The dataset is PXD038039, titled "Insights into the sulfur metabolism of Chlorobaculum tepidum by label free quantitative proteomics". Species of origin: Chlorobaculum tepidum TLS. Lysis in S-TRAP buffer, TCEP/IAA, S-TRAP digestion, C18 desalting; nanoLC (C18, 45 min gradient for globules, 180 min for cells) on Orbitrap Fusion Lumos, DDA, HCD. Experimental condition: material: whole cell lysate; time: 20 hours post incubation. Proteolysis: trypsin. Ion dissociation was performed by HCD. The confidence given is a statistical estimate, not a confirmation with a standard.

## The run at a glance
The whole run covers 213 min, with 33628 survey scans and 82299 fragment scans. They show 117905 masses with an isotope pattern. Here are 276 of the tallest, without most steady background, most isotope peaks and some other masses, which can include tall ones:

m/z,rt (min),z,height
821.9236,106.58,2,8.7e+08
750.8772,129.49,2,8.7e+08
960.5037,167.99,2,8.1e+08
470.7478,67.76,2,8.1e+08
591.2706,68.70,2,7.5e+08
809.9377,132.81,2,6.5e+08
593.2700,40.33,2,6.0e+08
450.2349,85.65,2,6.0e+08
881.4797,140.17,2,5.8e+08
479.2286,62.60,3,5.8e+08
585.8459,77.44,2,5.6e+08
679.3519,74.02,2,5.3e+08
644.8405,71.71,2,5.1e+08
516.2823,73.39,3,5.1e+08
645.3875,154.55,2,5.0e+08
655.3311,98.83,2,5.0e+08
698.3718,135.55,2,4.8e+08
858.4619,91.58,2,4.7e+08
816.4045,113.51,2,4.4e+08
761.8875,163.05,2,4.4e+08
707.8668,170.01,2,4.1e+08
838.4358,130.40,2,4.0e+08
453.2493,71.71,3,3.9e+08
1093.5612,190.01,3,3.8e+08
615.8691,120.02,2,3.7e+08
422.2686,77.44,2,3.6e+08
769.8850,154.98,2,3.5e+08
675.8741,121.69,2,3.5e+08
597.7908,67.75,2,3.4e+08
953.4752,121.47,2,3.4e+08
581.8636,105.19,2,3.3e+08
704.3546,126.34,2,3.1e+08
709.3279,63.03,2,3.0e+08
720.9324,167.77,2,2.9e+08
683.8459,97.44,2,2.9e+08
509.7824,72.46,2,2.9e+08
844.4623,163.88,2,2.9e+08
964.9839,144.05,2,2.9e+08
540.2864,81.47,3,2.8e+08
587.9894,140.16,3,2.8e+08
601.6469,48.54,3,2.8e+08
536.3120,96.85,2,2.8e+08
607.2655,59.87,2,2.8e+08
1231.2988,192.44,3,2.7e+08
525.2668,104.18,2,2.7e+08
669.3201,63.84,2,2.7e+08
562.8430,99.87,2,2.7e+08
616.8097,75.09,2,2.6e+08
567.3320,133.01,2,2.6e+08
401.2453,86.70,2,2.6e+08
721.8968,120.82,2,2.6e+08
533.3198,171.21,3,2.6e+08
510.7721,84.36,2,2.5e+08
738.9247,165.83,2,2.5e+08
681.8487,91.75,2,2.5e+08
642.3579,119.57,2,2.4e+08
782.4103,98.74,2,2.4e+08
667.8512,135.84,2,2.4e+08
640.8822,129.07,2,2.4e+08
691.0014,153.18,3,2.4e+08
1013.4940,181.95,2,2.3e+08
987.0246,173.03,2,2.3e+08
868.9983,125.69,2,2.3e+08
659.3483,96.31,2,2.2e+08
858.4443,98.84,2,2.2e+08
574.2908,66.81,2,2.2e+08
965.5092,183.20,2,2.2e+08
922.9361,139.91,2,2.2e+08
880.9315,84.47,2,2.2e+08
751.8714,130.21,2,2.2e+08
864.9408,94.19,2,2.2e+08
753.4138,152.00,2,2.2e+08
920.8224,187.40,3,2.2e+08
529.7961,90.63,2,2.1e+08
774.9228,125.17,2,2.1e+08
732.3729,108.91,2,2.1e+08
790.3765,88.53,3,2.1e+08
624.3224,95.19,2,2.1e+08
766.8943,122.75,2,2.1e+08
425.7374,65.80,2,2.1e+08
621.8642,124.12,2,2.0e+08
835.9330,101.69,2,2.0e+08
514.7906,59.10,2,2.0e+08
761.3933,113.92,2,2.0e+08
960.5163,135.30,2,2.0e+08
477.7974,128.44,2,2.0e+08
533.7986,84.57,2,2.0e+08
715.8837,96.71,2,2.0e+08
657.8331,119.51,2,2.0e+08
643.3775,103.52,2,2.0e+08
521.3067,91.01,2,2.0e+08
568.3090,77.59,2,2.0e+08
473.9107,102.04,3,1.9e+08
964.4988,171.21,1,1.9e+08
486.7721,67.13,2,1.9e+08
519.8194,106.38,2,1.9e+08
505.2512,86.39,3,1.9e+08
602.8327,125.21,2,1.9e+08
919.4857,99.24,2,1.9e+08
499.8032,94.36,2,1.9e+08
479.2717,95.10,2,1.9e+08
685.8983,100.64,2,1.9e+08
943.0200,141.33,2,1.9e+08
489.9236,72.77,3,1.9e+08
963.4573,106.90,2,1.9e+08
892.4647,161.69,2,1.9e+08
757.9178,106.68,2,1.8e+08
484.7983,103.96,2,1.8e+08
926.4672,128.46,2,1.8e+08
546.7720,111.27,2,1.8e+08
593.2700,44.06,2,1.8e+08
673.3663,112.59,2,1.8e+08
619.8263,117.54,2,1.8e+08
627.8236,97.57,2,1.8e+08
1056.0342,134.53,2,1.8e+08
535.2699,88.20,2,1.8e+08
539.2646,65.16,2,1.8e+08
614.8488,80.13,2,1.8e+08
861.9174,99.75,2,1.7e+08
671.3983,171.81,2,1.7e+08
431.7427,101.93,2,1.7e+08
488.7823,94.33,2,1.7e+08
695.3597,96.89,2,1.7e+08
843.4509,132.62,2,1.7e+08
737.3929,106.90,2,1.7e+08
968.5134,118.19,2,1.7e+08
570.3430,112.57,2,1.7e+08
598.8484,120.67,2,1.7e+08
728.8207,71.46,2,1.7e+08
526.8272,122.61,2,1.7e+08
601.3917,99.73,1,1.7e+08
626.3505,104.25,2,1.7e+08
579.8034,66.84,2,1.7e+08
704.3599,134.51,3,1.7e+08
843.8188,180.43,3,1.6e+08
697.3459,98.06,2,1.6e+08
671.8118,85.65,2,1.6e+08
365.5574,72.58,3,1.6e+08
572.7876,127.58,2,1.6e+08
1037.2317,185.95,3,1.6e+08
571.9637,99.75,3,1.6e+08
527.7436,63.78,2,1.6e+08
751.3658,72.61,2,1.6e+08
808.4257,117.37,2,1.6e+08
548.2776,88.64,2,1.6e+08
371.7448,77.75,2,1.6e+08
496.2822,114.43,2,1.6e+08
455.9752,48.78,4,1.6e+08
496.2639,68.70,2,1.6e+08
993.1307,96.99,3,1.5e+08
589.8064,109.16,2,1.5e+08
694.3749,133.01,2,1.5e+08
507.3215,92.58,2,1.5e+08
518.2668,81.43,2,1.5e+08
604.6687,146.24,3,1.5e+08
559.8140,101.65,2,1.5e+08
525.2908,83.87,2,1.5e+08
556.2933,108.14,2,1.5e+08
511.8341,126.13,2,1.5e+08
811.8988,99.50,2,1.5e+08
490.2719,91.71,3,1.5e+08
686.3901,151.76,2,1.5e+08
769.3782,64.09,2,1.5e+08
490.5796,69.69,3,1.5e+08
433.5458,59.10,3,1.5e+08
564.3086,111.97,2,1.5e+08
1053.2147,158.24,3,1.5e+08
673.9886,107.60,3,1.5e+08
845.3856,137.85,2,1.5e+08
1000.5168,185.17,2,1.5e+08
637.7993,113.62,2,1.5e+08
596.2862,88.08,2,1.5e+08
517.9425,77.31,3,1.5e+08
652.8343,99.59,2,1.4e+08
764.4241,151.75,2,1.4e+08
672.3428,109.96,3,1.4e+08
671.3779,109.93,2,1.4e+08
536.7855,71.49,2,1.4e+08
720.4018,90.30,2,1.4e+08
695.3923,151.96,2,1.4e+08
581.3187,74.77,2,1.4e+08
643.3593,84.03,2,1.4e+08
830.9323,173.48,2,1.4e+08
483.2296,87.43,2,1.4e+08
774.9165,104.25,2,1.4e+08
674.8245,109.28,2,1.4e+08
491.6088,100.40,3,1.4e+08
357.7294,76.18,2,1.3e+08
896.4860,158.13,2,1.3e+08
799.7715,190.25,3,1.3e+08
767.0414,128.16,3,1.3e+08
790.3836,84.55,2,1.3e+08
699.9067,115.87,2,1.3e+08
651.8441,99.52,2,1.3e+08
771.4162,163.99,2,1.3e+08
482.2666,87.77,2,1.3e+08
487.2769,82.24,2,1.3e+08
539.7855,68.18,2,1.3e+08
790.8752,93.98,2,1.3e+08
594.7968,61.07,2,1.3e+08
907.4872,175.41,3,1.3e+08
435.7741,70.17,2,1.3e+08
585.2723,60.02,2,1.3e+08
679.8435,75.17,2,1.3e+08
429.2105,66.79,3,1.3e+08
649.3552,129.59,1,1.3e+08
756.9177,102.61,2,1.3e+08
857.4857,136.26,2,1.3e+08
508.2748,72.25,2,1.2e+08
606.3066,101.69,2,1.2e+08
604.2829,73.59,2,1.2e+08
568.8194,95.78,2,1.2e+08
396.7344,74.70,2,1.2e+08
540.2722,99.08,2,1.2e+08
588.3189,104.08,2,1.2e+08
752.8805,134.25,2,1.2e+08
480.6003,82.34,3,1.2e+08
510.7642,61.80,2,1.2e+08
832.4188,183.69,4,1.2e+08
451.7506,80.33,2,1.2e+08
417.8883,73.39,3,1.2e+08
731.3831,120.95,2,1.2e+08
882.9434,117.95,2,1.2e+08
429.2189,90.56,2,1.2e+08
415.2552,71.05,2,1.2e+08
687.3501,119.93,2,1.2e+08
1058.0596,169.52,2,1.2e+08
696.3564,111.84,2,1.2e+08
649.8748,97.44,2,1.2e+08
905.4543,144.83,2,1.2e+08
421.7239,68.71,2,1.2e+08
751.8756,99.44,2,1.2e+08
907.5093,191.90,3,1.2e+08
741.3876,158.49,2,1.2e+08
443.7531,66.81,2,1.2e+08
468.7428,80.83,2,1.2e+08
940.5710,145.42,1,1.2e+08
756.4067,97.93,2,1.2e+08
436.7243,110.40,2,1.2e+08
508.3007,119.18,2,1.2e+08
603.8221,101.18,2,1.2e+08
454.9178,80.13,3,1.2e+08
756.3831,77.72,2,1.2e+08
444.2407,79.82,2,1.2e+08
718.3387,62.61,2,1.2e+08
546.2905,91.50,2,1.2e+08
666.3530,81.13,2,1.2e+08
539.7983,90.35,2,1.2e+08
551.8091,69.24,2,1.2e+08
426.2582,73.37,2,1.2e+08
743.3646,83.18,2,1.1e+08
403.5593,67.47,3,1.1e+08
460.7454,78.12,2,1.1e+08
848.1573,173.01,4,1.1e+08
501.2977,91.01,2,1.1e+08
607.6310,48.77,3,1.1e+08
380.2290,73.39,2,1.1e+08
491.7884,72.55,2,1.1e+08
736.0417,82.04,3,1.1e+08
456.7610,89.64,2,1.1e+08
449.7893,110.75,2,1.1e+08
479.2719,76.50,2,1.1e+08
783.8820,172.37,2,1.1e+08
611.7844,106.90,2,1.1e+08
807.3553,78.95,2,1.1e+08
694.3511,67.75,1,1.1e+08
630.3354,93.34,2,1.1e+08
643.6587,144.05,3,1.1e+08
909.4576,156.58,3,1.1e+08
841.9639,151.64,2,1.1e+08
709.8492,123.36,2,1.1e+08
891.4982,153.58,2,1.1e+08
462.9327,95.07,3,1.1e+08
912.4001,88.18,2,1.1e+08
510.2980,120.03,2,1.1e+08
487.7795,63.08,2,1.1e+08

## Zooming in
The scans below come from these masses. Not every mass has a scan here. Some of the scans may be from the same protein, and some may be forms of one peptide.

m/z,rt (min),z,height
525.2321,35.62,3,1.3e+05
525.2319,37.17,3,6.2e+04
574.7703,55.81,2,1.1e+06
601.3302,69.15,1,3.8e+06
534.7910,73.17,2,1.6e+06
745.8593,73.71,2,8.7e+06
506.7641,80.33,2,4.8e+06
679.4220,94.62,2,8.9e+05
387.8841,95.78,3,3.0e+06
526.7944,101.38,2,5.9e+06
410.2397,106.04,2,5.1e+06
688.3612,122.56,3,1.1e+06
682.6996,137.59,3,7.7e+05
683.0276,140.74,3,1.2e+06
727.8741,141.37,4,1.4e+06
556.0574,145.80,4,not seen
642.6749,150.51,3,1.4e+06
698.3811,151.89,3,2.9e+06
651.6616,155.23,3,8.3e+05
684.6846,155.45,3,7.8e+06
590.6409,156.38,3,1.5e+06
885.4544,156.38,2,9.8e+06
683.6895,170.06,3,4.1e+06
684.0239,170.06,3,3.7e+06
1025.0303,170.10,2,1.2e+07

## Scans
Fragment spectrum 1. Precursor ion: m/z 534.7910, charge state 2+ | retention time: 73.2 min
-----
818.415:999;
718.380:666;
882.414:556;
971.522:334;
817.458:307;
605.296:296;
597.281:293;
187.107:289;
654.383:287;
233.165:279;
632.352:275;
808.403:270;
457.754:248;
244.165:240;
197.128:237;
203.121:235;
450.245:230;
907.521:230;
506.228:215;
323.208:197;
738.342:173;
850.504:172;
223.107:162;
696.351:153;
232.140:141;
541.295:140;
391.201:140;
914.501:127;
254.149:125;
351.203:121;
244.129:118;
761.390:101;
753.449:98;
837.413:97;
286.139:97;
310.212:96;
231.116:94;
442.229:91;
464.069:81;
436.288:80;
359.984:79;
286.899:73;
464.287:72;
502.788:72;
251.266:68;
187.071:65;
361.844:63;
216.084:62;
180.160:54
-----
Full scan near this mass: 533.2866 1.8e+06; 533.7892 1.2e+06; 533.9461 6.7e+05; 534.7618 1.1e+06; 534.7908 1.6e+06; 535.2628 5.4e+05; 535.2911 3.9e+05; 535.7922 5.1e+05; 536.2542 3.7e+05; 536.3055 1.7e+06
Top candidate: PGPVLVDM(ox)PK
Certainty: 0.99
Competing matches: nothing close
From: Acetolactate synthase (ilvB, Q8KER5)
Labelled peaks:
m/z 244.165: y2
m/z 254.149: int GPV
m/z 310.212: int PVL
m/z 323.208: a4
m/z 351.203: b4
m/z 391.201: y3
m/z 442.229: y4-CH4SO
m/z 457.754: y8++
m/z 464.287: b5
m/z 506.228: y4
m/z 541.295: y5-CH4SO
m/z 605.296: y5
m/z 654.383: y6-CH4SO
m/z 718.380: y6
m/z 753.449: y7-CH4SO
m/z 850.504: y8-CH4SO
m/z 907.521: y9-CH4SO
m/z 914.501: y8
m/z 971.522: y9

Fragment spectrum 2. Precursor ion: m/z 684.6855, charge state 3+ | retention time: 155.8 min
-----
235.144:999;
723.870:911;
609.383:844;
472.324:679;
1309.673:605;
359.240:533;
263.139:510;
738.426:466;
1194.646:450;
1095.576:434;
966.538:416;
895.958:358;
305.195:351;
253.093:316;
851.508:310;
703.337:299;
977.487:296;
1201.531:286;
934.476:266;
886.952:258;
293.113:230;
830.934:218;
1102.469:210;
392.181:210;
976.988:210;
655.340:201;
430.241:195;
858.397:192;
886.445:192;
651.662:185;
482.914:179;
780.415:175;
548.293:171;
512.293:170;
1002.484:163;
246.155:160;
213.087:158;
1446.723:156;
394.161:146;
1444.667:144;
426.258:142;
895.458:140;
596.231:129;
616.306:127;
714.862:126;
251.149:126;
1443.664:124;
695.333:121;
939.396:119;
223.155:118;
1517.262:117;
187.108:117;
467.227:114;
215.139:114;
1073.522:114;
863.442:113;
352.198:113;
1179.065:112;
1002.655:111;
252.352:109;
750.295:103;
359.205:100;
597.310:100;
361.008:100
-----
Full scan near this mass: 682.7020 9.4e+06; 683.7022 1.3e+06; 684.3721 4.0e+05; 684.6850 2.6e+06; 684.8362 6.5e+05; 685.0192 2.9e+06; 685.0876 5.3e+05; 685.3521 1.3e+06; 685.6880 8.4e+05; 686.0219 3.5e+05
Top candidate: VYETLHDVEDIEHILAR
Certainty: 0.99
Competing matches: nothing close
From: Acetolactate synthase (ilvB, Q8KER5)
Labelled peaks:
m/z 215.139: int TL
m/z 223.155: int LH-CO
m/z 235.144: a2
m/z 246.155: y2
m/z 251.149: int LH
m/z 253.093: int HD
m/z 263.139: b2
m/z 293.113: int YE
m/z 305.195: y5++
m/z 352.198: int TLH
m/z 359.240: y3
m/z 392.181: b3
m/z 394.161: int YET
m/z 426.258: y7++
m/z 467.227: int TLHD
m/z 472.324: y4
m/z 548.293: y9++
m/z 597.310: y15+++
m/z 609.383: y5
m/z 651.662: y16+++
m/z 655.340: y11++
m/z 714.862: y12-H2O++
m/z 723.870: y12++
m/z 738.426: y6
m/z 780.415: y13++
m/z 830.934: y14++
m/z 851.508: y7
m/z 858.397: b7
m/z 886.445: y15-H2O++
m/z 886.952: y15-H2O++ M+1
m/z 895.458: y15++
m/z 966.538: y8
m/z 976.988: y16++
m/z 977.487: y16++ M+1
m/z 1095.576: y9
m/z 1194.646: y10
m/z 1201.531: b10
m/z 1309.673: y11
m/z 1443.664: b12
m/z 1444.667: b12 M+1
m/z 1446.723: y12

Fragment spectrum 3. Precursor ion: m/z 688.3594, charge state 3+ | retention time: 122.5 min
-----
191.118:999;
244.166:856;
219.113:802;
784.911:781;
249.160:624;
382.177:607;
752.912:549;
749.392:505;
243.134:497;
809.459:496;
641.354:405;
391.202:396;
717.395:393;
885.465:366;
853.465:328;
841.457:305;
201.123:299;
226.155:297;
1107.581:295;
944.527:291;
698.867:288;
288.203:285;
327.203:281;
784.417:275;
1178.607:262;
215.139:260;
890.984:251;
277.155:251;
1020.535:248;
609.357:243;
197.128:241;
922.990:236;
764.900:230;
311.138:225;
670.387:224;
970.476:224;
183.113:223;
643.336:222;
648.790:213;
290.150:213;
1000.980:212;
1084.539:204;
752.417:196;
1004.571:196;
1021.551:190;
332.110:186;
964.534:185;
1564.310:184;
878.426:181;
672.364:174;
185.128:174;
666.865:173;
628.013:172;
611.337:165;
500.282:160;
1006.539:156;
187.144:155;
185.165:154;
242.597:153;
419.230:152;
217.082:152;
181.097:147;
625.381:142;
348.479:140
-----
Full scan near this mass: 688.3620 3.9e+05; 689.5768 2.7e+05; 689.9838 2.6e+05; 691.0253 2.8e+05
Top candidate: AFYLATN(deam)GRPGPVLVDM(ox)PK
Certainty: 0.90
Competing matches: nothing close
From: Acetolactate synthase (ilvB, Q8KER5)
Labelled peaks:
m/z 191.118: a2
m/z 219.113: b2
m/z 226.155: y2-H2O
m/z 244.166: y2
m/z 327.203: y3-CH4SO
m/z 382.177: b3
m/z 391.202: y3
m/z 609.357: y12-CH4SO++
m/z 641.354: y12++
m/z 666.865: y13-CH4SO++
m/z 698.867: y13++
m/z 717.395: y14-CH4SO++
m/z 749.392: y14++
m/z 752.912: y15-CH4SO++
m/z 784.911: y15++
m/z 809.459: y16-CH4SO++
m/z 841.457: y16++
m/z 890.984: y17-CH4SO++
m/z 922.990: y17++

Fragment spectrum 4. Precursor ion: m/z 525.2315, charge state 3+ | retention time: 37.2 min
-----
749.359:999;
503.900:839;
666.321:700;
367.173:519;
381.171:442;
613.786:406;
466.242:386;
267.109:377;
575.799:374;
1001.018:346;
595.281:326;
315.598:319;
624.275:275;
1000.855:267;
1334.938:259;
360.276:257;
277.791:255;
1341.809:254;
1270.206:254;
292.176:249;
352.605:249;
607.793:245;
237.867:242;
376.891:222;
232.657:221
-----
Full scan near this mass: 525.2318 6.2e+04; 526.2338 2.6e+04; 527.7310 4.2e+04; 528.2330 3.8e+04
Top candidate: HEQGATHM(ox)AEGYAR
Certainty: 0.90
Competing matches: nothing close
From: Acetolactate synthase (ilvB, Q8KER5)
Labelled peaks:
m/z 267.109: b2
m/z 367.173: a3
m/z 381.171: b7++
m/z 466.242: y4
m/z 503.900: parent-CH4SO+++
m/z 595.281: y5
m/z 624.275: b6
m/z 666.321: y6
m/z 749.359: y7-CH4SO

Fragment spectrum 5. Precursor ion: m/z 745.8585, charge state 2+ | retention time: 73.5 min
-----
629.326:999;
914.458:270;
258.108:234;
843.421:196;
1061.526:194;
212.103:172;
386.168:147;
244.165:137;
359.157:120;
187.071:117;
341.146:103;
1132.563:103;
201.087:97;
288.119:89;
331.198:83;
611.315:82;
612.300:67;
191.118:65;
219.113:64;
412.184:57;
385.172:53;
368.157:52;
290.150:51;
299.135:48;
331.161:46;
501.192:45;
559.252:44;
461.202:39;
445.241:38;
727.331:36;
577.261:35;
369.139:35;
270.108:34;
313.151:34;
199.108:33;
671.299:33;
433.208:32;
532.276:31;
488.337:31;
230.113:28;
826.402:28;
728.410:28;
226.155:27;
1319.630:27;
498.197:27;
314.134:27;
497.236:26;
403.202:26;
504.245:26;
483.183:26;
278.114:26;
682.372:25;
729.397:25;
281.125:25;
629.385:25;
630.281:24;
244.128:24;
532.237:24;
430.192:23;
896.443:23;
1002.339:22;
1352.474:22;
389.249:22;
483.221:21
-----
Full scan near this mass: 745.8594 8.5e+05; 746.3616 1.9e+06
Top candidate: ATGEAFAVDPSNSPK
Certainty: 0.99
Competing matches: nothing close
From: Hydroxyacylglutathione hydrolase, putative (CT2045, Q8KAV6)
Labelled peaks:
m/z 187.071: int GE
m/z 191.118: int AF-CO
m/z 201.087: int EA
m/z 212.103: b3-H2O
m/z 219.113: int AF
m/z 226.155: y2-H2O
m/z 230.113: b3
m/z 244.165: y2
m/z 258.108: int GEA
m/z 270.108: int TGE-H2O
m/z 281.125: int PSN-H2O
m/z 288.119: int TGE
m/z 290.150: int AFA
m/z 299.135: int PSN
m/z 331.161: a4
m/z 331.198: y3
m/z 341.146: b4-H2O
m/z 359.157: b4
m/z 386.168: int PSNS
m/z 412.184: b5-H2O
m/z 430.192: b5
m/z 433.208: int FAVD
m/z 445.241: y4
m/z 483.221: int PSNSP
m/z 532.276: y5
m/z 559.252: b6-H2O
m/z 577.261: b6
m/z 611.315: y6-H2O
m/z 612.300: y6-NH3
m/z 629.326: y6
m/z 727.331: y7-NH3
m/z 826.402: y8-NH3
m/z 843.421: y8
m/z 896.443: y9-H2O
m/z 914.458: y9
m/z 1061.526: y10
m/z 1132.563: y11

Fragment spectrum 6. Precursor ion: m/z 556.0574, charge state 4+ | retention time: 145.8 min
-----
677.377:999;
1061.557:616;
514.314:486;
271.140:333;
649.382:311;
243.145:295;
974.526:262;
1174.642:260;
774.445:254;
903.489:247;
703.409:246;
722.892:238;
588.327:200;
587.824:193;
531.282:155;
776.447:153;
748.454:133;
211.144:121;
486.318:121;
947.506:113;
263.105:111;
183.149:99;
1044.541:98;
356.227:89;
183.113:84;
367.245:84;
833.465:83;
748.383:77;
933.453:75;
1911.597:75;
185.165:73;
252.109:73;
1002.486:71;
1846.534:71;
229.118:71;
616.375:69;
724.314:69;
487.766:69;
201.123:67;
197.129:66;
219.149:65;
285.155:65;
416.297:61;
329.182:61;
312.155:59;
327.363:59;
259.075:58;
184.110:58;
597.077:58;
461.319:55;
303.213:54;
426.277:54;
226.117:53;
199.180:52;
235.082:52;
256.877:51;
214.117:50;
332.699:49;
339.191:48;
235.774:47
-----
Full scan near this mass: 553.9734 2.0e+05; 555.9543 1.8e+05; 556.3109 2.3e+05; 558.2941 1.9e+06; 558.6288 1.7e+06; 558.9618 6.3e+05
Top candidate: RPLFYVGGGVISAEASAELRK at M+1
Certainty: 0.99
Competing matches: nothing close
From: Acetolactate synthase (ilvB, Q8KER5)
Labelled peaks:
m/z 183.113: int IS-H2O
m/z 183.149: int PL-CO
m/z 201.123: int IS
m/z 211.144: int PL
m/z 214.117: int VGG
m/z 271.140: int VGGG
m/z 303.213: y2
m/z 339.191: b5++
m/z 367.245: b3
m/z 416.297: y3
m/z 486.318: a4
m/z 487.766: y9++
m/z 514.314: b4
m/z 531.282: y10++
m/z 587.824: y11++
m/z 588.327: y11++ M+1
m/z 616.375: y5
m/z 649.382: a5
m/z 677.377: b5
m/z 703.409: y6
m/z 722.892: y15++
m/z 748.454: a6
m/z 774.445: y7
m/z 776.447: b6
m/z 833.465: b7
m/z 903.489: y8
m/z 947.506: b9
m/z 974.526: y9
m/z 1061.557: y10
m/z 1174.642: y11

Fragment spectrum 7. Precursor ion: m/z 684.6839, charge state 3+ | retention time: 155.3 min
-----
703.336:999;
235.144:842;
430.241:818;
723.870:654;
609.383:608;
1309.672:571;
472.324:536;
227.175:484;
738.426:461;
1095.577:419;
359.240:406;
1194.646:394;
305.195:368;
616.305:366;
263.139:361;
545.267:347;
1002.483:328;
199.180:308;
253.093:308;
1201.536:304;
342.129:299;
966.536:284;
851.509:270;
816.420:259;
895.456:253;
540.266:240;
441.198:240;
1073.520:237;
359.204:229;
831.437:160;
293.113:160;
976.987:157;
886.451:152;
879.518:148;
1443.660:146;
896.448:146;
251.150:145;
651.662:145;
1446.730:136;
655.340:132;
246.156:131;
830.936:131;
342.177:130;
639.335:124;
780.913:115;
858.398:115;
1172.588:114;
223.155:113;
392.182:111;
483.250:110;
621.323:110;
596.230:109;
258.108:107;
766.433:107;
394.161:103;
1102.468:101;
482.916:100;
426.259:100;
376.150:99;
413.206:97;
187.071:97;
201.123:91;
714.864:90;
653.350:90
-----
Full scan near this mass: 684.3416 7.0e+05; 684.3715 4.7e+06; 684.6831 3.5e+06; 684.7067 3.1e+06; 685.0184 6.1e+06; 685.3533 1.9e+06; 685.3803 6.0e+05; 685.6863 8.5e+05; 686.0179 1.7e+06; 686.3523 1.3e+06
The same precursor as scan 2. The peaks in common include scan 2's y11, y11++, y12, y12++, y14++, y15++, y16++ and y16+++.
Top candidate: VYETLHDVEDIEHILAR
Certainty: 0.99
Competing matches: nothing close
From: Acetolactate synthase (ilvB, Q8KER5)
Labelled peaks:
m/z 199.180: int IL-CO
m/z 223.155: int LH-CO
m/z 227.175: int IL
m/z 235.144: a2
m/z 246.156: y2
m/z 251.150: int LH
m/z 253.093: int HD
m/z 263.139: b2
m/z 293.113: int YE
m/z 305.195: y5++
m/z 359.240: y3
m/z 376.150: int YET-H2O
m/z 392.182: b3
m/z 394.161: int YET
m/z 426.259: y7++
m/z 472.324: y4
m/z 609.383: y5
m/z 651.662: y16+++
m/z 655.340: y11++
m/z 714.864: y12-H2O++
m/z 723.870: y12++
m/z 738.426: y6
m/z 830.936: y14++
m/z 831.437: y14++ M+1
m/z 851.509: y7
m/z 858.398: b7
m/z 886.451: y15-H2O++
m/z 895.456: y15++
m/z 966.536: y8
m/z 976.987: y16++
m/z 1095.577: y9
m/z 1194.646: y10
m/z 1201.536: b10
m/z 1309.672: y11
m/z 1443.660: b12
m/z 1446.730: y12

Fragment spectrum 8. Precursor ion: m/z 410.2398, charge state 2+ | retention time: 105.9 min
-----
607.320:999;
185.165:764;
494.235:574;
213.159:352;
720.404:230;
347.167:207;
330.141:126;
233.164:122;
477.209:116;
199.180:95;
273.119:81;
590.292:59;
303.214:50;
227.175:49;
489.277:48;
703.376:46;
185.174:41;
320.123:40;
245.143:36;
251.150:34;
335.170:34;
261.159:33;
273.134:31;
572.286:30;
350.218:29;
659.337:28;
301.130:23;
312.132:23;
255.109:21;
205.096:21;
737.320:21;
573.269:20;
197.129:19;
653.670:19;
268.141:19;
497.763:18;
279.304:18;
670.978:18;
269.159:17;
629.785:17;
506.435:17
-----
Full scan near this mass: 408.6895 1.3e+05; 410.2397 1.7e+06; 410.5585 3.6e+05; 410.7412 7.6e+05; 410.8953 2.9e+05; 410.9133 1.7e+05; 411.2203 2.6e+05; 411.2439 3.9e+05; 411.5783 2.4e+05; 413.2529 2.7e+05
Top candidate: VLLFGDR
Certainty: 0.99
Competing matches: nothing close
From: Hydroxyacylglutathione hydrolase, putative (CT2045, Q8KAV6)
Labelled peaks:
m/z 185.165: a2
m/z 199.180: int LL-CO
m/z 205.096: int FG
m/z 213.159: b2
m/z 227.175: int LL
m/z 233.164: int LF-CO
m/z 261.159: int LF
m/z 273.119: y2-NH3
m/z 320.123: int FGD
m/z 330.141: y3-NH3
m/z 347.167: y3
m/z 477.209: y4-NH3
m/z 494.235: y4
m/z 590.292: y5-NH3
m/z 607.320: y5
m/z 703.376: y6-NH3
m/z 720.404: y6

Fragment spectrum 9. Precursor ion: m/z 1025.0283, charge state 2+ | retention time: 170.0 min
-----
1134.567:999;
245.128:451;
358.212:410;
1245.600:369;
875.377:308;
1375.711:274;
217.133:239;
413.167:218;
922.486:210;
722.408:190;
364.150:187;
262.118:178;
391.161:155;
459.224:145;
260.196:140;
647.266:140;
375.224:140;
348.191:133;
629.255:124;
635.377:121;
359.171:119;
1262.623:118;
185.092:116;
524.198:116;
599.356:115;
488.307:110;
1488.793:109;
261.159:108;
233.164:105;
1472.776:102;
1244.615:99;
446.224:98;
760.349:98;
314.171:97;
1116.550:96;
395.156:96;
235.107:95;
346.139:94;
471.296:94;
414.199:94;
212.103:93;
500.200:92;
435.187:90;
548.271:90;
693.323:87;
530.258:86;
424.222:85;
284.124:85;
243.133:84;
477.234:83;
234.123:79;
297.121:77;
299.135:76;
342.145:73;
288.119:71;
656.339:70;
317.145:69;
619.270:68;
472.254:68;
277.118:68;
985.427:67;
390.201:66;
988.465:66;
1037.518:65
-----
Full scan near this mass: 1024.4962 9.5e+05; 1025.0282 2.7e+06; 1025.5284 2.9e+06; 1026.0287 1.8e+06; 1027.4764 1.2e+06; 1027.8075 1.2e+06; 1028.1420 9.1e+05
Top candidate: TTNPFLLQPDAESFIDLK
Certainty: 0.99
Competing matches: nothing close
From: Hydroxyacylglutathione hydrolase, putative (CT2045, Q8KAV6)
Labelled peaks:
m/z 185.092: b2-H2O
m/z 260.196: y2
m/z 284.124: int PDA
m/z 288.119: int AES
m/z 299.135: b3-H2O
m/z 317.145: b3
m/z 346.139: int ESF-H2O
m/z 348.191: int SFI
m/z 358.212: int PFL
m/z 359.171: int NPF
m/z 364.150: int ESF
m/z 375.224: y3
m/z 413.167: int PDAE
m/z 414.199: b4
m/z 435.187: int AESF
m/z 471.296: int PFLL
m/z 472.254: int NPFL
m/z 477.234: int ESFI
m/z 488.307: y4
m/z 500.200: int PDAES
m/z 599.356: int PFLLQ
m/z 635.377: y5
m/z 647.266: int PDAESF
m/z 656.339: b6-H2O
m/z 722.408: y6
m/z 922.486: y8
m/z 1037.518: y9
m/z 1116.550: y10-H2O
m/z 1134.567: y10
m/z 1244.615: y11-H2O
m/z 1245.600: y11-NH3
m/z 1262.623: y11
m/z 1375.711: y12
m/z 1488.793: y13

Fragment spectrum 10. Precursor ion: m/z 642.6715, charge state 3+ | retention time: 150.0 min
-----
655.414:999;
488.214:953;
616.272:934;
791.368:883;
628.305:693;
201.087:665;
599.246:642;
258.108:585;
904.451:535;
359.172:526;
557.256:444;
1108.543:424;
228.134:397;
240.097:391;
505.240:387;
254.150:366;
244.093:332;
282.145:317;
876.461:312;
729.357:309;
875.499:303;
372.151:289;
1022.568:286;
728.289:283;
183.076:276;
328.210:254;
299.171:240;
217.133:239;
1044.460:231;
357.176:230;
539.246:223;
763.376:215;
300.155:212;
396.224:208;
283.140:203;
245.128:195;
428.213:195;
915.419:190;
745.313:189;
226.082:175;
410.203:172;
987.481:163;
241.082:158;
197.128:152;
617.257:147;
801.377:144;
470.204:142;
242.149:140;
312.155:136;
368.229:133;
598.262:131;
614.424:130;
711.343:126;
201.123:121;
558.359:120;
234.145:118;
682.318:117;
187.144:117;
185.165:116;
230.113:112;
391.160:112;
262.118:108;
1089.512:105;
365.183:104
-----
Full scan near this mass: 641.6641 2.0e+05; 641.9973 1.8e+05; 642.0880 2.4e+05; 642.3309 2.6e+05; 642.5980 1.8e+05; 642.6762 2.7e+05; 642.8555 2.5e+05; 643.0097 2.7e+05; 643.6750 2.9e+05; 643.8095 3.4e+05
Top candidate: RENVEYIFGYPGGALLK
Certainty: 0.90
Competing matches: nothing close
From: Acetolactate synthase (ilvB, Q8KER5)
Labelled peaks:
m/z 187.144: y3++
m/z 242.149: int GAL
m/z 283.140: int PGGA
m/z 299.171: int GGAL
m/z 328.210: y7++
m/z 396.224: int PGGAL
m/z 558.359: y6
m/z 628.305: b5
m/z 655.414: y7
m/z 763.376: a6
m/z 791.368: b6
m/z 875.499: y9
m/z 876.461: y16-H2O++
m/z 904.451: b7
m/z 1022.568: y10
m/z 1108.543: b9

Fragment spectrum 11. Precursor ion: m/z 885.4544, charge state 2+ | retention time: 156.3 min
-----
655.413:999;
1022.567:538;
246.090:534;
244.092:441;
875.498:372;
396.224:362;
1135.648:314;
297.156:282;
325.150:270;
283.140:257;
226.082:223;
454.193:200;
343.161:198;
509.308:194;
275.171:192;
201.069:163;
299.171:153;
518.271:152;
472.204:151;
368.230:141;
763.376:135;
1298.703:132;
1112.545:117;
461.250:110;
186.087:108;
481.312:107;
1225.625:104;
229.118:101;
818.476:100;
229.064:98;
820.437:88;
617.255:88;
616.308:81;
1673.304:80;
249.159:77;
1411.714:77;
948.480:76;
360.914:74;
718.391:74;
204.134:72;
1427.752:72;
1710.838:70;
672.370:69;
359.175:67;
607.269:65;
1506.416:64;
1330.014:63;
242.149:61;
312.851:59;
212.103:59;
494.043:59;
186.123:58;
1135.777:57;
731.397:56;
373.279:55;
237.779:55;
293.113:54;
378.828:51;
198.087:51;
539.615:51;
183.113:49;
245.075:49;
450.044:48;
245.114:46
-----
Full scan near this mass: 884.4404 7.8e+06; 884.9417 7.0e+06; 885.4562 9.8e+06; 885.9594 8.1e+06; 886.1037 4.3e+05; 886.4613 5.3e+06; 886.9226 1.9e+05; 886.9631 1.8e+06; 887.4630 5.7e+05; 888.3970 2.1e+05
Against scan 10, this peptide measures about 156.10 Da lighter. Recurring here: that scan's y7, y9 and y10. Shifted by that mass: scan 10's b5 to 472.204 (b4 here).
Top candidate: ENVEYIFGYPGGALLK
Certainty: 0.90
Competing matches: nothing close
From: Acetolactate synthase (ilvB, Q8KER5)
Labelled peaks:
m/z 186.087: int GGA
m/z 212.103: int PGG
m/z 226.082: b2-H2O
m/z 229.118: int VE
m/z 242.149: int GAL
m/z 244.092: b2
m/z 283.140: int PGGA
m/z 293.113: int EY
m/z 299.171: int GGAL
m/z 325.150: b3-H2O
m/z 343.161: b3
m/z 373.279: y3
m/z 396.224: int PGGAL
m/z 454.193: b4-H2O
m/z 472.204: b4
m/z 509.308: int PGGALL
m/z 617.255: b5-H2O
m/z 655.413: y7
m/z 818.476: y8
m/z 875.498: y9
m/z 1022.567: y10
m/z 1135.648: y11
m/z 1298.703: y12
m/z 1427.752: y13
Another precursor seems to contribute: MNIGQLYETSLGWAGK, charge 2, m/z 884.44; its peaks: y2 204.134, b2 246.090, y3 275.171, b3 359.175, y4 461.250, y5 518.271, y7 718.391, y9 948.480

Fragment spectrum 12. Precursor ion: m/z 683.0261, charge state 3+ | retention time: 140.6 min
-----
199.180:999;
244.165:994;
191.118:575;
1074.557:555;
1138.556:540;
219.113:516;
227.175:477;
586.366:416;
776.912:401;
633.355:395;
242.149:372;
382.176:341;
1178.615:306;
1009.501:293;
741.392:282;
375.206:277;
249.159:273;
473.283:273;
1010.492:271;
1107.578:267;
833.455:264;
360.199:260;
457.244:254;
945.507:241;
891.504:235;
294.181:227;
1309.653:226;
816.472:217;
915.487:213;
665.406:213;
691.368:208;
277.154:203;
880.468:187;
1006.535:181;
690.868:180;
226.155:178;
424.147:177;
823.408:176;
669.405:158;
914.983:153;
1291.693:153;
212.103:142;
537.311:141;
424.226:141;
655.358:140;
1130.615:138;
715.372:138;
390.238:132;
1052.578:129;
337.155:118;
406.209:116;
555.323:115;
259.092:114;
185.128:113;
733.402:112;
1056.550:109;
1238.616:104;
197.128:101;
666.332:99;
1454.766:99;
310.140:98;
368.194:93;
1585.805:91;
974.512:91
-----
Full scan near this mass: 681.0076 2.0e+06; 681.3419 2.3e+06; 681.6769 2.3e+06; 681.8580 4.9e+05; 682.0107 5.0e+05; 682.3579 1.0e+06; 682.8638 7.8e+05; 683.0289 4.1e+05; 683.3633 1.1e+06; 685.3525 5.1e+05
Against scan 3, this peptide measures about 16.00 Da lighter. Shared peaks include that scan's b2, b3 and y2. Moved by the same mass, divided by the ion's charge: that scan's y3 to 375.206, y12++ to 633.355, y13++ to 690.868, y14++ to 741.392, y15++ to 776.912.
Top candidate: AFYLATN(deam)GRPGPVLVDMPK
Certainty: 0.99
Competing matches: nothing close
From: Acetolactate synthase (ilvB, Q8KER5)
Labelled peaks:
m/z 191.118: a2
m/z 219.113: b2
m/z 226.155: y2-H2O
m/z 244.165: y2
m/z 375.206: y3
m/z 382.176: b3
m/z 424.226: int FYL
m/z 633.355: y12++
m/z 690.868: y13++
m/z 691.368: y13++ M+1
m/z 741.392: y14++
m/z 776.912: y15++
m/z 833.455: y16++
m/z 914.983: y17++
m/z 915.487: y17++ M+1
m/z 1052.578: y10

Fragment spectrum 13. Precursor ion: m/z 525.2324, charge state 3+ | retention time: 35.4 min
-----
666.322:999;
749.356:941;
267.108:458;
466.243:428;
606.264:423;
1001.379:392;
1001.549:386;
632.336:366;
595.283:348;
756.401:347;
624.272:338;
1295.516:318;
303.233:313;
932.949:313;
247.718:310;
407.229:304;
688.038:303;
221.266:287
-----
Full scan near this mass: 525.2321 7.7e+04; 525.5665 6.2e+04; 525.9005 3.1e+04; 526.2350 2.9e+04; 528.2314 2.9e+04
Same precursor as scan 4, but 2 min earlier. Shared peaks include that scan's b2, b6, y4, y5 and y6.
Top candidate: HEQGATHM(ox)AEGYAR
Certainty: 0.90
Competing matches: nothing close
From: Acetolactate synthase (ilvB, Q8KER5)
Labelled peaks:
m/z 267.108: b2
m/z 466.243: y4
m/z 595.283: y5
m/z 606.264: b6-H2O
m/z 624.272: b6
m/z 666.322: y6
m/z 749.356: y7-CH4SO

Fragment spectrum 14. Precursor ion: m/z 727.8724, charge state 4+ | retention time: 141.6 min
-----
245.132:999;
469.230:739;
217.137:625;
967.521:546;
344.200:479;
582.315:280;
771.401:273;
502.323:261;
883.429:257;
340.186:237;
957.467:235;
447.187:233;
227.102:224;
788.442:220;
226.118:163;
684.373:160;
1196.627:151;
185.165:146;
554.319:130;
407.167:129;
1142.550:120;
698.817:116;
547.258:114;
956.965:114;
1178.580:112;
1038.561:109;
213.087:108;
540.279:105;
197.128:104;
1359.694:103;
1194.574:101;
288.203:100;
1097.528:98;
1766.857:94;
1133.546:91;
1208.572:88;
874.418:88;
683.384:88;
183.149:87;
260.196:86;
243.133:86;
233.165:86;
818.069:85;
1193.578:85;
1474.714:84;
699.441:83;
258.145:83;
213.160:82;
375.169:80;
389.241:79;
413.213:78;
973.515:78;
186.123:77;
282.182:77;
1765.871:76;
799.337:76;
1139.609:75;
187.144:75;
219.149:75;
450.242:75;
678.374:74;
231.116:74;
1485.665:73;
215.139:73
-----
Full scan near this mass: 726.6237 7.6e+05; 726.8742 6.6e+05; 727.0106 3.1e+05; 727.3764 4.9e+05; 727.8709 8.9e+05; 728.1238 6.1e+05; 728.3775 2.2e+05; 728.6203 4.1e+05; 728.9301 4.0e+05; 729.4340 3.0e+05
Top candidate: LMVLPAGTNVFPGHDYGTAPVSTIGHEK
Certainty: 0.99
Competing matches: nothing close
From: Hydroxyacylglutathione hydrolase, putative (CT2045, Q8KAV6)
Labelled peaks:
m/z 185.165: int VL-CO
m/z 187.144: int TI-CO
m/z 197.128: int PV
m/z 213.160: int VL
m/z 215.139: int TI
m/z 217.137: a2
m/z 226.118: int PAG
m/z 231.116: int MV
m/z 245.132: b2
m/z 258.145: y2-H2O
m/z 282.182: int LPA
m/z 344.200: b3
m/z 407.167: int PGHD
m/z 413.213: y3
m/z 540.279: int PAGTNV
m/z 684.373: y6
m/z 771.401: y7
m/z 818.069: y24+++
m/z 874.418: y17-H2O++
m/z 883.429: y17++
m/z 956.965: y18++
m/z 957.467: y18++ M+1
m/z 967.521: y9
m/z 1038.561: y10
m/z 1133.546: y22-H2O++
m/z 1139.609: y11
m/z 1142.550: y22++
m/z 1196.627: y12
m/z 1359.694: y13
m/z 1474.714: y14
m/z 1765.871: y17

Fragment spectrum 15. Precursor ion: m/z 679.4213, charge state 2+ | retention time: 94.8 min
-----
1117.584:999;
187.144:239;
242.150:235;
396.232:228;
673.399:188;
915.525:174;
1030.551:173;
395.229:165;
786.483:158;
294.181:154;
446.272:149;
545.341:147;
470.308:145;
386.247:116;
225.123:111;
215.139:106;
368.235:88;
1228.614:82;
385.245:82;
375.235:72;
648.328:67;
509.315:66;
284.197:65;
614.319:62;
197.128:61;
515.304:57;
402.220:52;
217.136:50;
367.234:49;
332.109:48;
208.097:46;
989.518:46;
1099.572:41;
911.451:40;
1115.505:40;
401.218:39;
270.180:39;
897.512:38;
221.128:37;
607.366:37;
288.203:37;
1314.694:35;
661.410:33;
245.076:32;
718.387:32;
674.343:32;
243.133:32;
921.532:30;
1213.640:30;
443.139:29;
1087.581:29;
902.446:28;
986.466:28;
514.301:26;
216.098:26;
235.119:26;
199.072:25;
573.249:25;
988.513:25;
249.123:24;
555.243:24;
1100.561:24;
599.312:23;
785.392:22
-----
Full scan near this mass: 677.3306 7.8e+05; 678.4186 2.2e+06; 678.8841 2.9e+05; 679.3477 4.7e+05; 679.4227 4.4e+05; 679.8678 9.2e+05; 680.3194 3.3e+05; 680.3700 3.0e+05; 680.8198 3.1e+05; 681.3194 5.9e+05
Top candidate: no reliable match
Seems to contain ions of: LQSDELQVASIR, charge 2, m/z 679.87; its peaks: b2 242.150, y2 288.203, y3 375.235, y4 446.272, y5 545.341, b5 573.249, y6 673.399, y7 786.483, y8 915.525, y9 1030.551, y10 1117.584

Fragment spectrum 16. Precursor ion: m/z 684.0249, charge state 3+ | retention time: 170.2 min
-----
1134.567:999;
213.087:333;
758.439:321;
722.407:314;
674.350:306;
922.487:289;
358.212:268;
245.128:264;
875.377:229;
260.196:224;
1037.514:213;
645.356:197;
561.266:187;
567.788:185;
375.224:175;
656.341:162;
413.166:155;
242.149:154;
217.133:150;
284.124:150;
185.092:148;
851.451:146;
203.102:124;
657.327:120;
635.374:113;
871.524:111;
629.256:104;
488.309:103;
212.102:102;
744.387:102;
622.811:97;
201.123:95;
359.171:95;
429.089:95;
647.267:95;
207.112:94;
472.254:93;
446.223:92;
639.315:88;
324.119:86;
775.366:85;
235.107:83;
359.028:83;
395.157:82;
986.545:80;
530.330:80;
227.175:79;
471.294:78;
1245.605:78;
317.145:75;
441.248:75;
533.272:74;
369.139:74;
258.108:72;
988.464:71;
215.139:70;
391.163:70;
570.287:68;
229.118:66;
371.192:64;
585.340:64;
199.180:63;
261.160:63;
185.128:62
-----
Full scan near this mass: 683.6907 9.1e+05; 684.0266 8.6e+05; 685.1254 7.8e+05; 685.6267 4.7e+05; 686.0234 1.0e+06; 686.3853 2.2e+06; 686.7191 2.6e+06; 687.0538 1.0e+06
Top candidate: TTNPFLLQPDAESFIDLK at M+1
Certainty: 0.99
Competing matches: nothing close
From: Hydroxyacylglutathione hydrolase, putative (CT2045, Q8KAV6)
Labelled peaks:
m/z 185.092: b2-H2O
m/z 199.180: int LL-CO
m/z 201.123: int ID-CO
m/z 203.102: b2
m/z 207.112: int SF-CO
m/z 212.102: int NP
m/z 213.087: int PD
m/z 217.133: int PF-CO
m/z 227.175: int LL
m/z 229.118: int ID
m/z 235.107: int SF
m/z 242.149: int LQ
m/z 245.128: int PF
m/z 260.196: y2
m/z 261.160: int FL
m/z 284.124: int PDA
m/z 317.145: b3
m/z 358.212: int PFL
m/z 359.171: int NPF
m/z 375.224: y3
m/z 413.166: int PDAE
m/z 471.294: int PFLL
m/z 472.254: int NPFL
m/z 488.309: y4
m/z 533.272: a5
m/z 561.266: b5
m/z 567.788: y10++
m/z 622.811: y11-H2O++
m/z 635.374: y5
m/z 647.267: int PDAESF
m/z 656.341: b6-H2O
m/z 657.327: b6-NH3
m/z 674.350: b6
m/z 722.407: y6
m/z 851.451: y7
m/z 922.487: y8
m/z 1037.514: y9
m/z 1134.567: y10
m/z 1245.605: y11-NH3

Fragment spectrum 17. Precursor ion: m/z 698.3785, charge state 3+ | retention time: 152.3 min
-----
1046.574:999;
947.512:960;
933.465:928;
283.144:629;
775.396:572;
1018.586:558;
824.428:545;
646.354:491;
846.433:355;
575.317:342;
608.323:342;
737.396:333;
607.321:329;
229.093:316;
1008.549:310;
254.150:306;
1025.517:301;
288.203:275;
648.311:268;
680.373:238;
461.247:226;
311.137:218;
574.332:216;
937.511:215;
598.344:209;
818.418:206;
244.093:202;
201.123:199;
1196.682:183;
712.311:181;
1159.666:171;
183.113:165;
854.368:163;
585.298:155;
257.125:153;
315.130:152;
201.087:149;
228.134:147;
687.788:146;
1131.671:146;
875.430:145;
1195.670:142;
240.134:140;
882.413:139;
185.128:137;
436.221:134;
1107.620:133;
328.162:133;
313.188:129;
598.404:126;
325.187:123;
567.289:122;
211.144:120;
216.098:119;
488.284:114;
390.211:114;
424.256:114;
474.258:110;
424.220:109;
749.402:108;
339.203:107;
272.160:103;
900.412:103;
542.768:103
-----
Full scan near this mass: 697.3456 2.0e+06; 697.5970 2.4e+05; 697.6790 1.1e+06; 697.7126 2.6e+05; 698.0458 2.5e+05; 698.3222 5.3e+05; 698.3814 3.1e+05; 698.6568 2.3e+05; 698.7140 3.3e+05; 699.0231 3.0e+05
Top candidate: RPLFYVGGGVISAEASAELR at M+1
Certainty: 0.90
Competing matches: nothing close
From: Acetolactate synthase (ilvB, Q8KER5)
Labelled peaks:
m/z 254.150: int ISA-H2O
m/z 272.160: int ISA
m/z 288.203: y2
m/z 474.258: b9++
m/z 488.284: y4
m/z 575.317: y5
m/z 646.354: y6
m/z 775.396: y7
m/z 846.433: y8
m/z 933.465: y9
m/z 947.512: b9
m/z 1018.586: a10
m/z 1046.574: b10
m/z 1131.671: a11
m/z 1159.666: b11

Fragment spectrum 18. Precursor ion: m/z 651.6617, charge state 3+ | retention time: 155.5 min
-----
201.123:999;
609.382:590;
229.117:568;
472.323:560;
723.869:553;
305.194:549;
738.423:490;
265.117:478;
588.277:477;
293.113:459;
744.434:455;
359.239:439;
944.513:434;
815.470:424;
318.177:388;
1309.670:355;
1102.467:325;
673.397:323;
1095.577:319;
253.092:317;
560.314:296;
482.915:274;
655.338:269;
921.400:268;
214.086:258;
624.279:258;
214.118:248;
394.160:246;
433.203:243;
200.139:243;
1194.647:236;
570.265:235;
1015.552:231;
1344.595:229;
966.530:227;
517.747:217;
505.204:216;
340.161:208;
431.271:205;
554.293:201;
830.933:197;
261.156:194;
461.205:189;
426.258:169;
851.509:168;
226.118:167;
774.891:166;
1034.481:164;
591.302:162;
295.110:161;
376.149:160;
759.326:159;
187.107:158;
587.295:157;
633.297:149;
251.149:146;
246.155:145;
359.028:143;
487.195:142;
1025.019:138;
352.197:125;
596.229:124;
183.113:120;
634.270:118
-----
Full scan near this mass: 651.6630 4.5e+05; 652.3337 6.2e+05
Compared with scan 7, the neutral mass is about 99.07 Da lighter. The peaks in common include that scan's y7++, y8, y9, y10, y11, y11++, y12++ and y14++. Shifted by that mass: that scan's b3 to 293.113 (b2 here), b7 to 759.326 (b6 here), b10 to 1102.467 (b9 here), b12 to 1344.595 (b11 here).
Top candidate: YETLHDVEDIEHILAR
Certainty: 0.99
Competing matches: nothing close
From: Acetolactate synthase (ilvB, Q8KER5)
Labelled peaks:
m/z 201.123: int VE-CO
m/z 229.117: int VE
m/z 246.155: y2
m/z 251.149: int LH
m/z 253.092: int HD
m/z 265.117: a2
m/z 293.113: b2
m/z 305.194: y5++
m/z 352.197: int TLH
m/z 359.239: y3
m/z 376.149: b3-H2O
m/z 394.160: b3
m/z 426.258: y7++
m/z 472.323: y4
m/z 554.293: y14+++
m/z 609.382: y5
m/z 655.338: y11++
m/z 723.869: y12++
m/z 738.423: y6
m/z 759.326: b6
m/z 830.933: y14++
m/z 851.509: y7
m/z 966.530: y8
m/z 1095.577: y9
m/z 1102.467: b9
m/z 1194.647: y10
m/z 1309.670: y11
m/z 1344.595: b11

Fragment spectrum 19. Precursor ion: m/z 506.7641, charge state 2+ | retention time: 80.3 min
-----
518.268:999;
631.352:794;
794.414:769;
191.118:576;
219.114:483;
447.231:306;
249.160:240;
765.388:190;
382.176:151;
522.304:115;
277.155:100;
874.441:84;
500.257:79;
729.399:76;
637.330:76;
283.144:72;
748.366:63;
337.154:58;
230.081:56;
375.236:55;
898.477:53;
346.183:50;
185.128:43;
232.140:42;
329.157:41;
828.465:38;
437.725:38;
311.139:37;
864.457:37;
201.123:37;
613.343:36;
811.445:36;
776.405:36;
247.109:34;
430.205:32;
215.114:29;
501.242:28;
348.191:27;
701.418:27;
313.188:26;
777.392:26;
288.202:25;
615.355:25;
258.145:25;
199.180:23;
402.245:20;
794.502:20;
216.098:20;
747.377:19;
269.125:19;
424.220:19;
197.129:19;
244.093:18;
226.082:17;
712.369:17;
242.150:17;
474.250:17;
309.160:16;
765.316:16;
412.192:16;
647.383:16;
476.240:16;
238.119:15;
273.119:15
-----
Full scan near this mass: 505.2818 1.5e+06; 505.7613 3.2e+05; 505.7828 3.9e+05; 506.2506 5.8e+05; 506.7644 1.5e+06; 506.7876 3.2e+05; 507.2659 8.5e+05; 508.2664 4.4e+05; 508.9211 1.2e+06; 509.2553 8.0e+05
Top candidate: AFYLATNGR
Certainty: 0.99
Competing matches: nothing close
From: Acetolactate synthase (ilvB, Q8KER5)
Labelled peaks:
m/z 185.128: int LA
m/z 191.118: a2
m/z 215.114: y2-NH3
m/z 216.098: int TN
m/z 219.114: b2
m/z 232.140: y2
m/z 249.160: int YL-CO
m/z 273.119: int TNG
m/z 277.155: int YL
m/z 283.144: int FY-CO
m/z 311.139: int FY
m/z 329.157: y3-NH3
m/z 346.183: y3
m/z 348.191: int YLA
m/z 382.176: b3
m/z 424.220: int FYL
m/z 430.205: y4-NH3
m/z 447.231: y4
m/z 500.257: y5-H2O
m/z 501.242: y5-NH3
m/z 518.268: y5
m/z 613.343: y6-H2O
m/z 631.352: y6
m/z 776.405: y7-H2O
m/z 777.392: y7-NH3
m/z 794.414: y7

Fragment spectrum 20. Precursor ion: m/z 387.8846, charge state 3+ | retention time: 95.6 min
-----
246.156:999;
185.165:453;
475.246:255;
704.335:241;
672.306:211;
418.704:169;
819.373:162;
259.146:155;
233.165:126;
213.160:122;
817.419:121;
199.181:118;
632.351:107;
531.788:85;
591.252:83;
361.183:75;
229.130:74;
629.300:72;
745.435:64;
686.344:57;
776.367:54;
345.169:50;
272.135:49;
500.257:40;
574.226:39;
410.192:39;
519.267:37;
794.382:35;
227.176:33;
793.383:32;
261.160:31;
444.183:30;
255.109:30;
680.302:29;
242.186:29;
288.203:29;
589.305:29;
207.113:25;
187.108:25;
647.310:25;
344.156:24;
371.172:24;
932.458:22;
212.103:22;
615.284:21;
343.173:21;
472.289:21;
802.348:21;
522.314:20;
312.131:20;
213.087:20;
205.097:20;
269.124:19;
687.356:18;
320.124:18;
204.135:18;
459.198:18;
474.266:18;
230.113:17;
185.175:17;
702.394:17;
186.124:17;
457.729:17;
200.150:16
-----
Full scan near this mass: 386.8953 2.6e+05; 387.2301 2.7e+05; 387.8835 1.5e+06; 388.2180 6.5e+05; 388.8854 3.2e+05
Top candidate: VLLFGDRDAR
Certainty: 0.99
Competing matches: nothing close
From: Hydroxyacylglutathione hydrolase, putative (CT2045, Q8KAV6)
Labelled peaks:
m/z 185.165: a2
m/z 199.181: int LL-CO
m/z 205.097: int FG
m/z 213.160: b2
m/z 227.176: int LL
m/z 229.130: y2-NH3
m/z 233.165: int LF-CO
m/z 246.156: y2
m/z 259.146: y4++
m/z 261.160: int LF
m/z 272.135: int DR
m/z 320.124: int FGD
m/z 343.173: y3-H2O
m/z 344.156: y3-NH3
m/z 345.169: y6++
m/z 361.183: y3
m/z 410.192: y7-NH3++
m/z 418.704: y7++
m/z 444.183: int GDRD
m/z 475.246: y8++
m/z 500.257: y4-NH3
m/z 531.788: y9++
m/z 615.284: y5-NH3
m/z 672.306: y6-NH3
m/z 819.373: y7-NH3
m/z 932.458: y8-NH3

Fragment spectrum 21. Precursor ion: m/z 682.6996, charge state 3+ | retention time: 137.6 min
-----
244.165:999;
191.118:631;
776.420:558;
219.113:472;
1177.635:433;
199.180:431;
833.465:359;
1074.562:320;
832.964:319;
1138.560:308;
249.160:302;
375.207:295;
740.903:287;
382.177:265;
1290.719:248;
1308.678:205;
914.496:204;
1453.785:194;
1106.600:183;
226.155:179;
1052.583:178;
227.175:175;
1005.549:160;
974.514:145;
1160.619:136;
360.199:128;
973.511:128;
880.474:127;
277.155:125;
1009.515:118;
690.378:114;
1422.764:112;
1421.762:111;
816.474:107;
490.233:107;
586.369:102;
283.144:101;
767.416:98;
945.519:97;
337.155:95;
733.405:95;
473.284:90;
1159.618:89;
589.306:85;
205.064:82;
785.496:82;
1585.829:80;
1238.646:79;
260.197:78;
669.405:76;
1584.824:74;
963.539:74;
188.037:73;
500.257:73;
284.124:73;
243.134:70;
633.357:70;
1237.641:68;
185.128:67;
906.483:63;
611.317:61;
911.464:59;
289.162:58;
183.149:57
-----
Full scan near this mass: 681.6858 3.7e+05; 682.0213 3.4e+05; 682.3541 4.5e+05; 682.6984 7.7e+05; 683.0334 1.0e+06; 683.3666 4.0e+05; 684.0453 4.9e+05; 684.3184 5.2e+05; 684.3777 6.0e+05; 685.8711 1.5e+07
Compared with scan 12, this peptide measures about 0.98 Da lighter. The peaks in common include that scan's b2, b3, y2, y3, y10 and y12++. Moved by the same mass, divided by the ion's charge: scan 12's y13++ to 690.378, y14++ to 740.903, y15++ to 776.420, y16++ to 832.964, y17++ to 914.496.
Top candidate: AFYLATNGRPGPVLVDMPK
Certainty: 0.99
Competing matches: nothing close
From: Acetolactate synthase (ilvB, Q8KER5)
Labelled peaks:
m/z 185.128: int LA
m/z 191.118: a2
m/z 219.113: b2
m/z 226.155: y2-H2O
m/z 244.165: y2
m/z 249.160: int YL-CO
m/z 277.155: int YL
m/z 375.207: y3
m/z 382.177: b3
m/z 490.233: y4
m/z 589.306: y5
m/z 633.357: y12++
m/z 690.378: y13++
m/z 740.903: y14++
m/z 767.416: y15-H2O++
m/z 776.420: y15++
m/z 832.964: y16++
m/z 833.465: y16++ M+1
m/z 914.496: y17++
m/z 1052.583: y10
Another precursor seems to contribute: LIEEFM(ox)LLANR, charge 2, m/z 682.86; its peaks: b2 227.175, y2 289.162, y3 360.199, y4 473.284, y5 586.369, y6 733.405, y7 880.474, y8 1009.515, y9 1138.560

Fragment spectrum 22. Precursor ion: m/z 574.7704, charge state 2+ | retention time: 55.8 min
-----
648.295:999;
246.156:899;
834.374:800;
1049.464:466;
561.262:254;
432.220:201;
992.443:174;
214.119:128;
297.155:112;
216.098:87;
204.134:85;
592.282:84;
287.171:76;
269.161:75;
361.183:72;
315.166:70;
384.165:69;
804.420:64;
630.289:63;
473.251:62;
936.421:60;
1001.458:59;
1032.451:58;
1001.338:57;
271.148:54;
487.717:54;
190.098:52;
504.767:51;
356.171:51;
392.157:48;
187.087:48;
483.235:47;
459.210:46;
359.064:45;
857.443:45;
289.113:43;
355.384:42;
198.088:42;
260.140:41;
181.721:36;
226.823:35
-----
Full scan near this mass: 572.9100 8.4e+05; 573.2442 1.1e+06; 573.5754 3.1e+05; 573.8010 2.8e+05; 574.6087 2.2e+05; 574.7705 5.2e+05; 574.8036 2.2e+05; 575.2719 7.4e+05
Top candidate: VGGTWSEADAR
Certainty: 0.99
Competing matches: nothing close
From: Hydroxyacylglutathione hydrolase, putative (CT2045, Q8KAV6)
Labelled peaks:
m/z 198.088: int GGT-H2O
m/z 214.119: b3
m/z 216.098: int GGT
m/z 246.156: y2
m/z 287.171: a4
m/z 297.155: b4-H2O
m/z 315.166: b4
m/z 361.183: y3
m/z 432.220: y4
m/z 459.210: y8-H2O++
m/z 483.235: b5-H2O
m/z 487.717: y9-H2O++
m/z 561.262: y5
m/z 630.289: y6-H2O
m/z 648.295: y6
m/z 834.374: y7
m/z 992.443: y9
m/z 1049.464: y10

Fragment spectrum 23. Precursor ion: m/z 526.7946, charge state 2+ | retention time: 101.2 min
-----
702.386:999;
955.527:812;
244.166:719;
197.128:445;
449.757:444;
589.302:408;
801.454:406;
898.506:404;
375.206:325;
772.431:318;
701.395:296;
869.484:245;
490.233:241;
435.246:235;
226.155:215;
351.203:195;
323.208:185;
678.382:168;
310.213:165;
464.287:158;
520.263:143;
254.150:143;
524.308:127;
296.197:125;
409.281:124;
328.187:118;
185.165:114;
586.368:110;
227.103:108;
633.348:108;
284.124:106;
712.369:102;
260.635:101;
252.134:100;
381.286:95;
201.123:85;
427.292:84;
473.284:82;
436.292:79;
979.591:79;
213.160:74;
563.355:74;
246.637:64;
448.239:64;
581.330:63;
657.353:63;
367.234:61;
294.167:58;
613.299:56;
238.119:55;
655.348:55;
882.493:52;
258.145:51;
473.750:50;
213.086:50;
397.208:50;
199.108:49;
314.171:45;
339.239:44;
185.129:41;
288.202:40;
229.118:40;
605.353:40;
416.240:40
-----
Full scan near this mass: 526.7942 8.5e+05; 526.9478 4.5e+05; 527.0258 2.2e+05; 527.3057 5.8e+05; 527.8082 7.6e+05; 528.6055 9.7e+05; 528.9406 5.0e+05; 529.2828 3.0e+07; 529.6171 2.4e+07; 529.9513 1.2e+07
Relative to scan 1, the neutral mass is about 15.99 Da lighter. Shared peaks include scan 1's b4, b5 and y2. Moved by the same mass: that scan's y3 to 375.206, y4 to 490.233, y5 to 589.302, y6 to 702.386, y8 to 898.506.
Top candidate: PGPVLVDMPK
Certainty: 0.99
Competing matches: nothing close
From: Acetolactate synthase (ilvB, Q8KER5)
Labelled peaks:
m/z 185.165: int VL-CO
m/z 197.128: int PV
m/z 213.160: int VL
m/z 226.155: y2-H2O
m/z 244.166: y2
m/z 252.134: b3
m/z 254.150: int GPV
m/z 310.213: int PVL
m/z 323.208: a4
m/z 328.187: int LVD
m/z 351.203: b4
m/z 367.234: int GPVL
m/z 375.206: y3
m/z 409.281: int PVLV
m/z 436.292: a5
m/z 449.757: y8++
m/z 464.287: b5
m/z 490.233: y4
m/z 524.308: int PVLVD
m/z 563.355: b6
m/z 589.302: y5
m/z 655.348: int PVLVDM
m/z 678.382: b7
m/z 702.386: y6
m/z 801.454: y7
m/z 898.506: y8
m/z 955.527: y9

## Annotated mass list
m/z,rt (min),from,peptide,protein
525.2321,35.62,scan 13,HEQGATHM(ox)AEGYAR,ilvB
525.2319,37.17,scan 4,HEQGATHM(ox)AEGYAR,ilvB
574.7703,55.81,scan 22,VGGTWSEADAR,"Hydroxyacylglutathione hydrolase, putative (Q8KAV6)"
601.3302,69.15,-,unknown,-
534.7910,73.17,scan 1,PGPVLVDM(ox)PK,ilvB
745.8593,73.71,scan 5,ATGEAFAVDPSNSPK,"Hydroxyacylglutathione hydrolase, putative (Q8KAV6)"
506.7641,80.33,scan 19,AFYLATNGR,ilvB
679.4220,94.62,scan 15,unknown,-
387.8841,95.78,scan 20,VLLFGDRDAR,"Hydroxyacylglutathione hydrolase, putative (Q8KAV6)"
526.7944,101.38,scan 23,PGPVLVDMPK,ilvB
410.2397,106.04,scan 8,VLLFGDR,"Hydroxyacylglutathione hydrolase, putative (Q8KAV6)"
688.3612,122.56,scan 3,AFYLATN(deam)GRPGPVLVDM(ox)PK,ilvB
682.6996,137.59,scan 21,AFYLATNGRPGPVLVDMPK,ilvB
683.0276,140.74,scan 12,AFYLATN(deam)GRPGPVLVDMPK,ilvB
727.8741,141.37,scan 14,LMVLPAGTNVFPGHDYGTAPVSTIGHEK,"Hydroxyacylglutathione hydrolase, putative (Q8KAV6)"
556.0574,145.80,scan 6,RPLFYVGGGVISAEASAELRK at M+1,ilvB
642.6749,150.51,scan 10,RENVEYIFGYPGGALLK,ilvB
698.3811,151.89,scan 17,RPLFYVGGGVISAEASAELR at M+1,ilvB
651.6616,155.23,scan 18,YETLHDVEDIEHILAR,ilvB
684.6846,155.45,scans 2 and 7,VYETLHDVEDIEHILAR,ilvB
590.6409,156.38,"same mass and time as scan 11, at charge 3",ENVEYIFGYPGGALLK,ilvB
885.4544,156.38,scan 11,ENVEYIFGYPGGALLK,ilvB
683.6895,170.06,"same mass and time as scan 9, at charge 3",TTNPFLLQPDAESFIDLK,"Hydroxyacylglutathione hydrolase, putative (Q8KAV6)"
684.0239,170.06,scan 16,TTNPFLLQPDAESFIDLK at M+1,"Hydroxyacylglutathione hydrolase, putative (Q8KAV6)"
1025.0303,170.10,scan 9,TTNPFLLQPDAESFIDLK,"Hydroxyacylglutathione hydrolase, putative (Q8KAV6)"

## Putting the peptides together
- Scans 1, 2, 3, 4, 6, 7, 10, 11, 12, 13, 17, 18, 19, 21 and 23: 10 peptides of Acetolactate synthase (ilvB, Q8KER5). These scans cover residues 20-67, 149-167 and 210-230 of its 573 residues.
- Scans 5, 8, 9, 14, 16, 20 and 22: 6 peptides of Hydroxyacylglutathione hydrolase, putative (CT2045, Q8KAV6). These scans cover residues 24-38, 78-87, 137-147 and 157-202 of its 215 residues.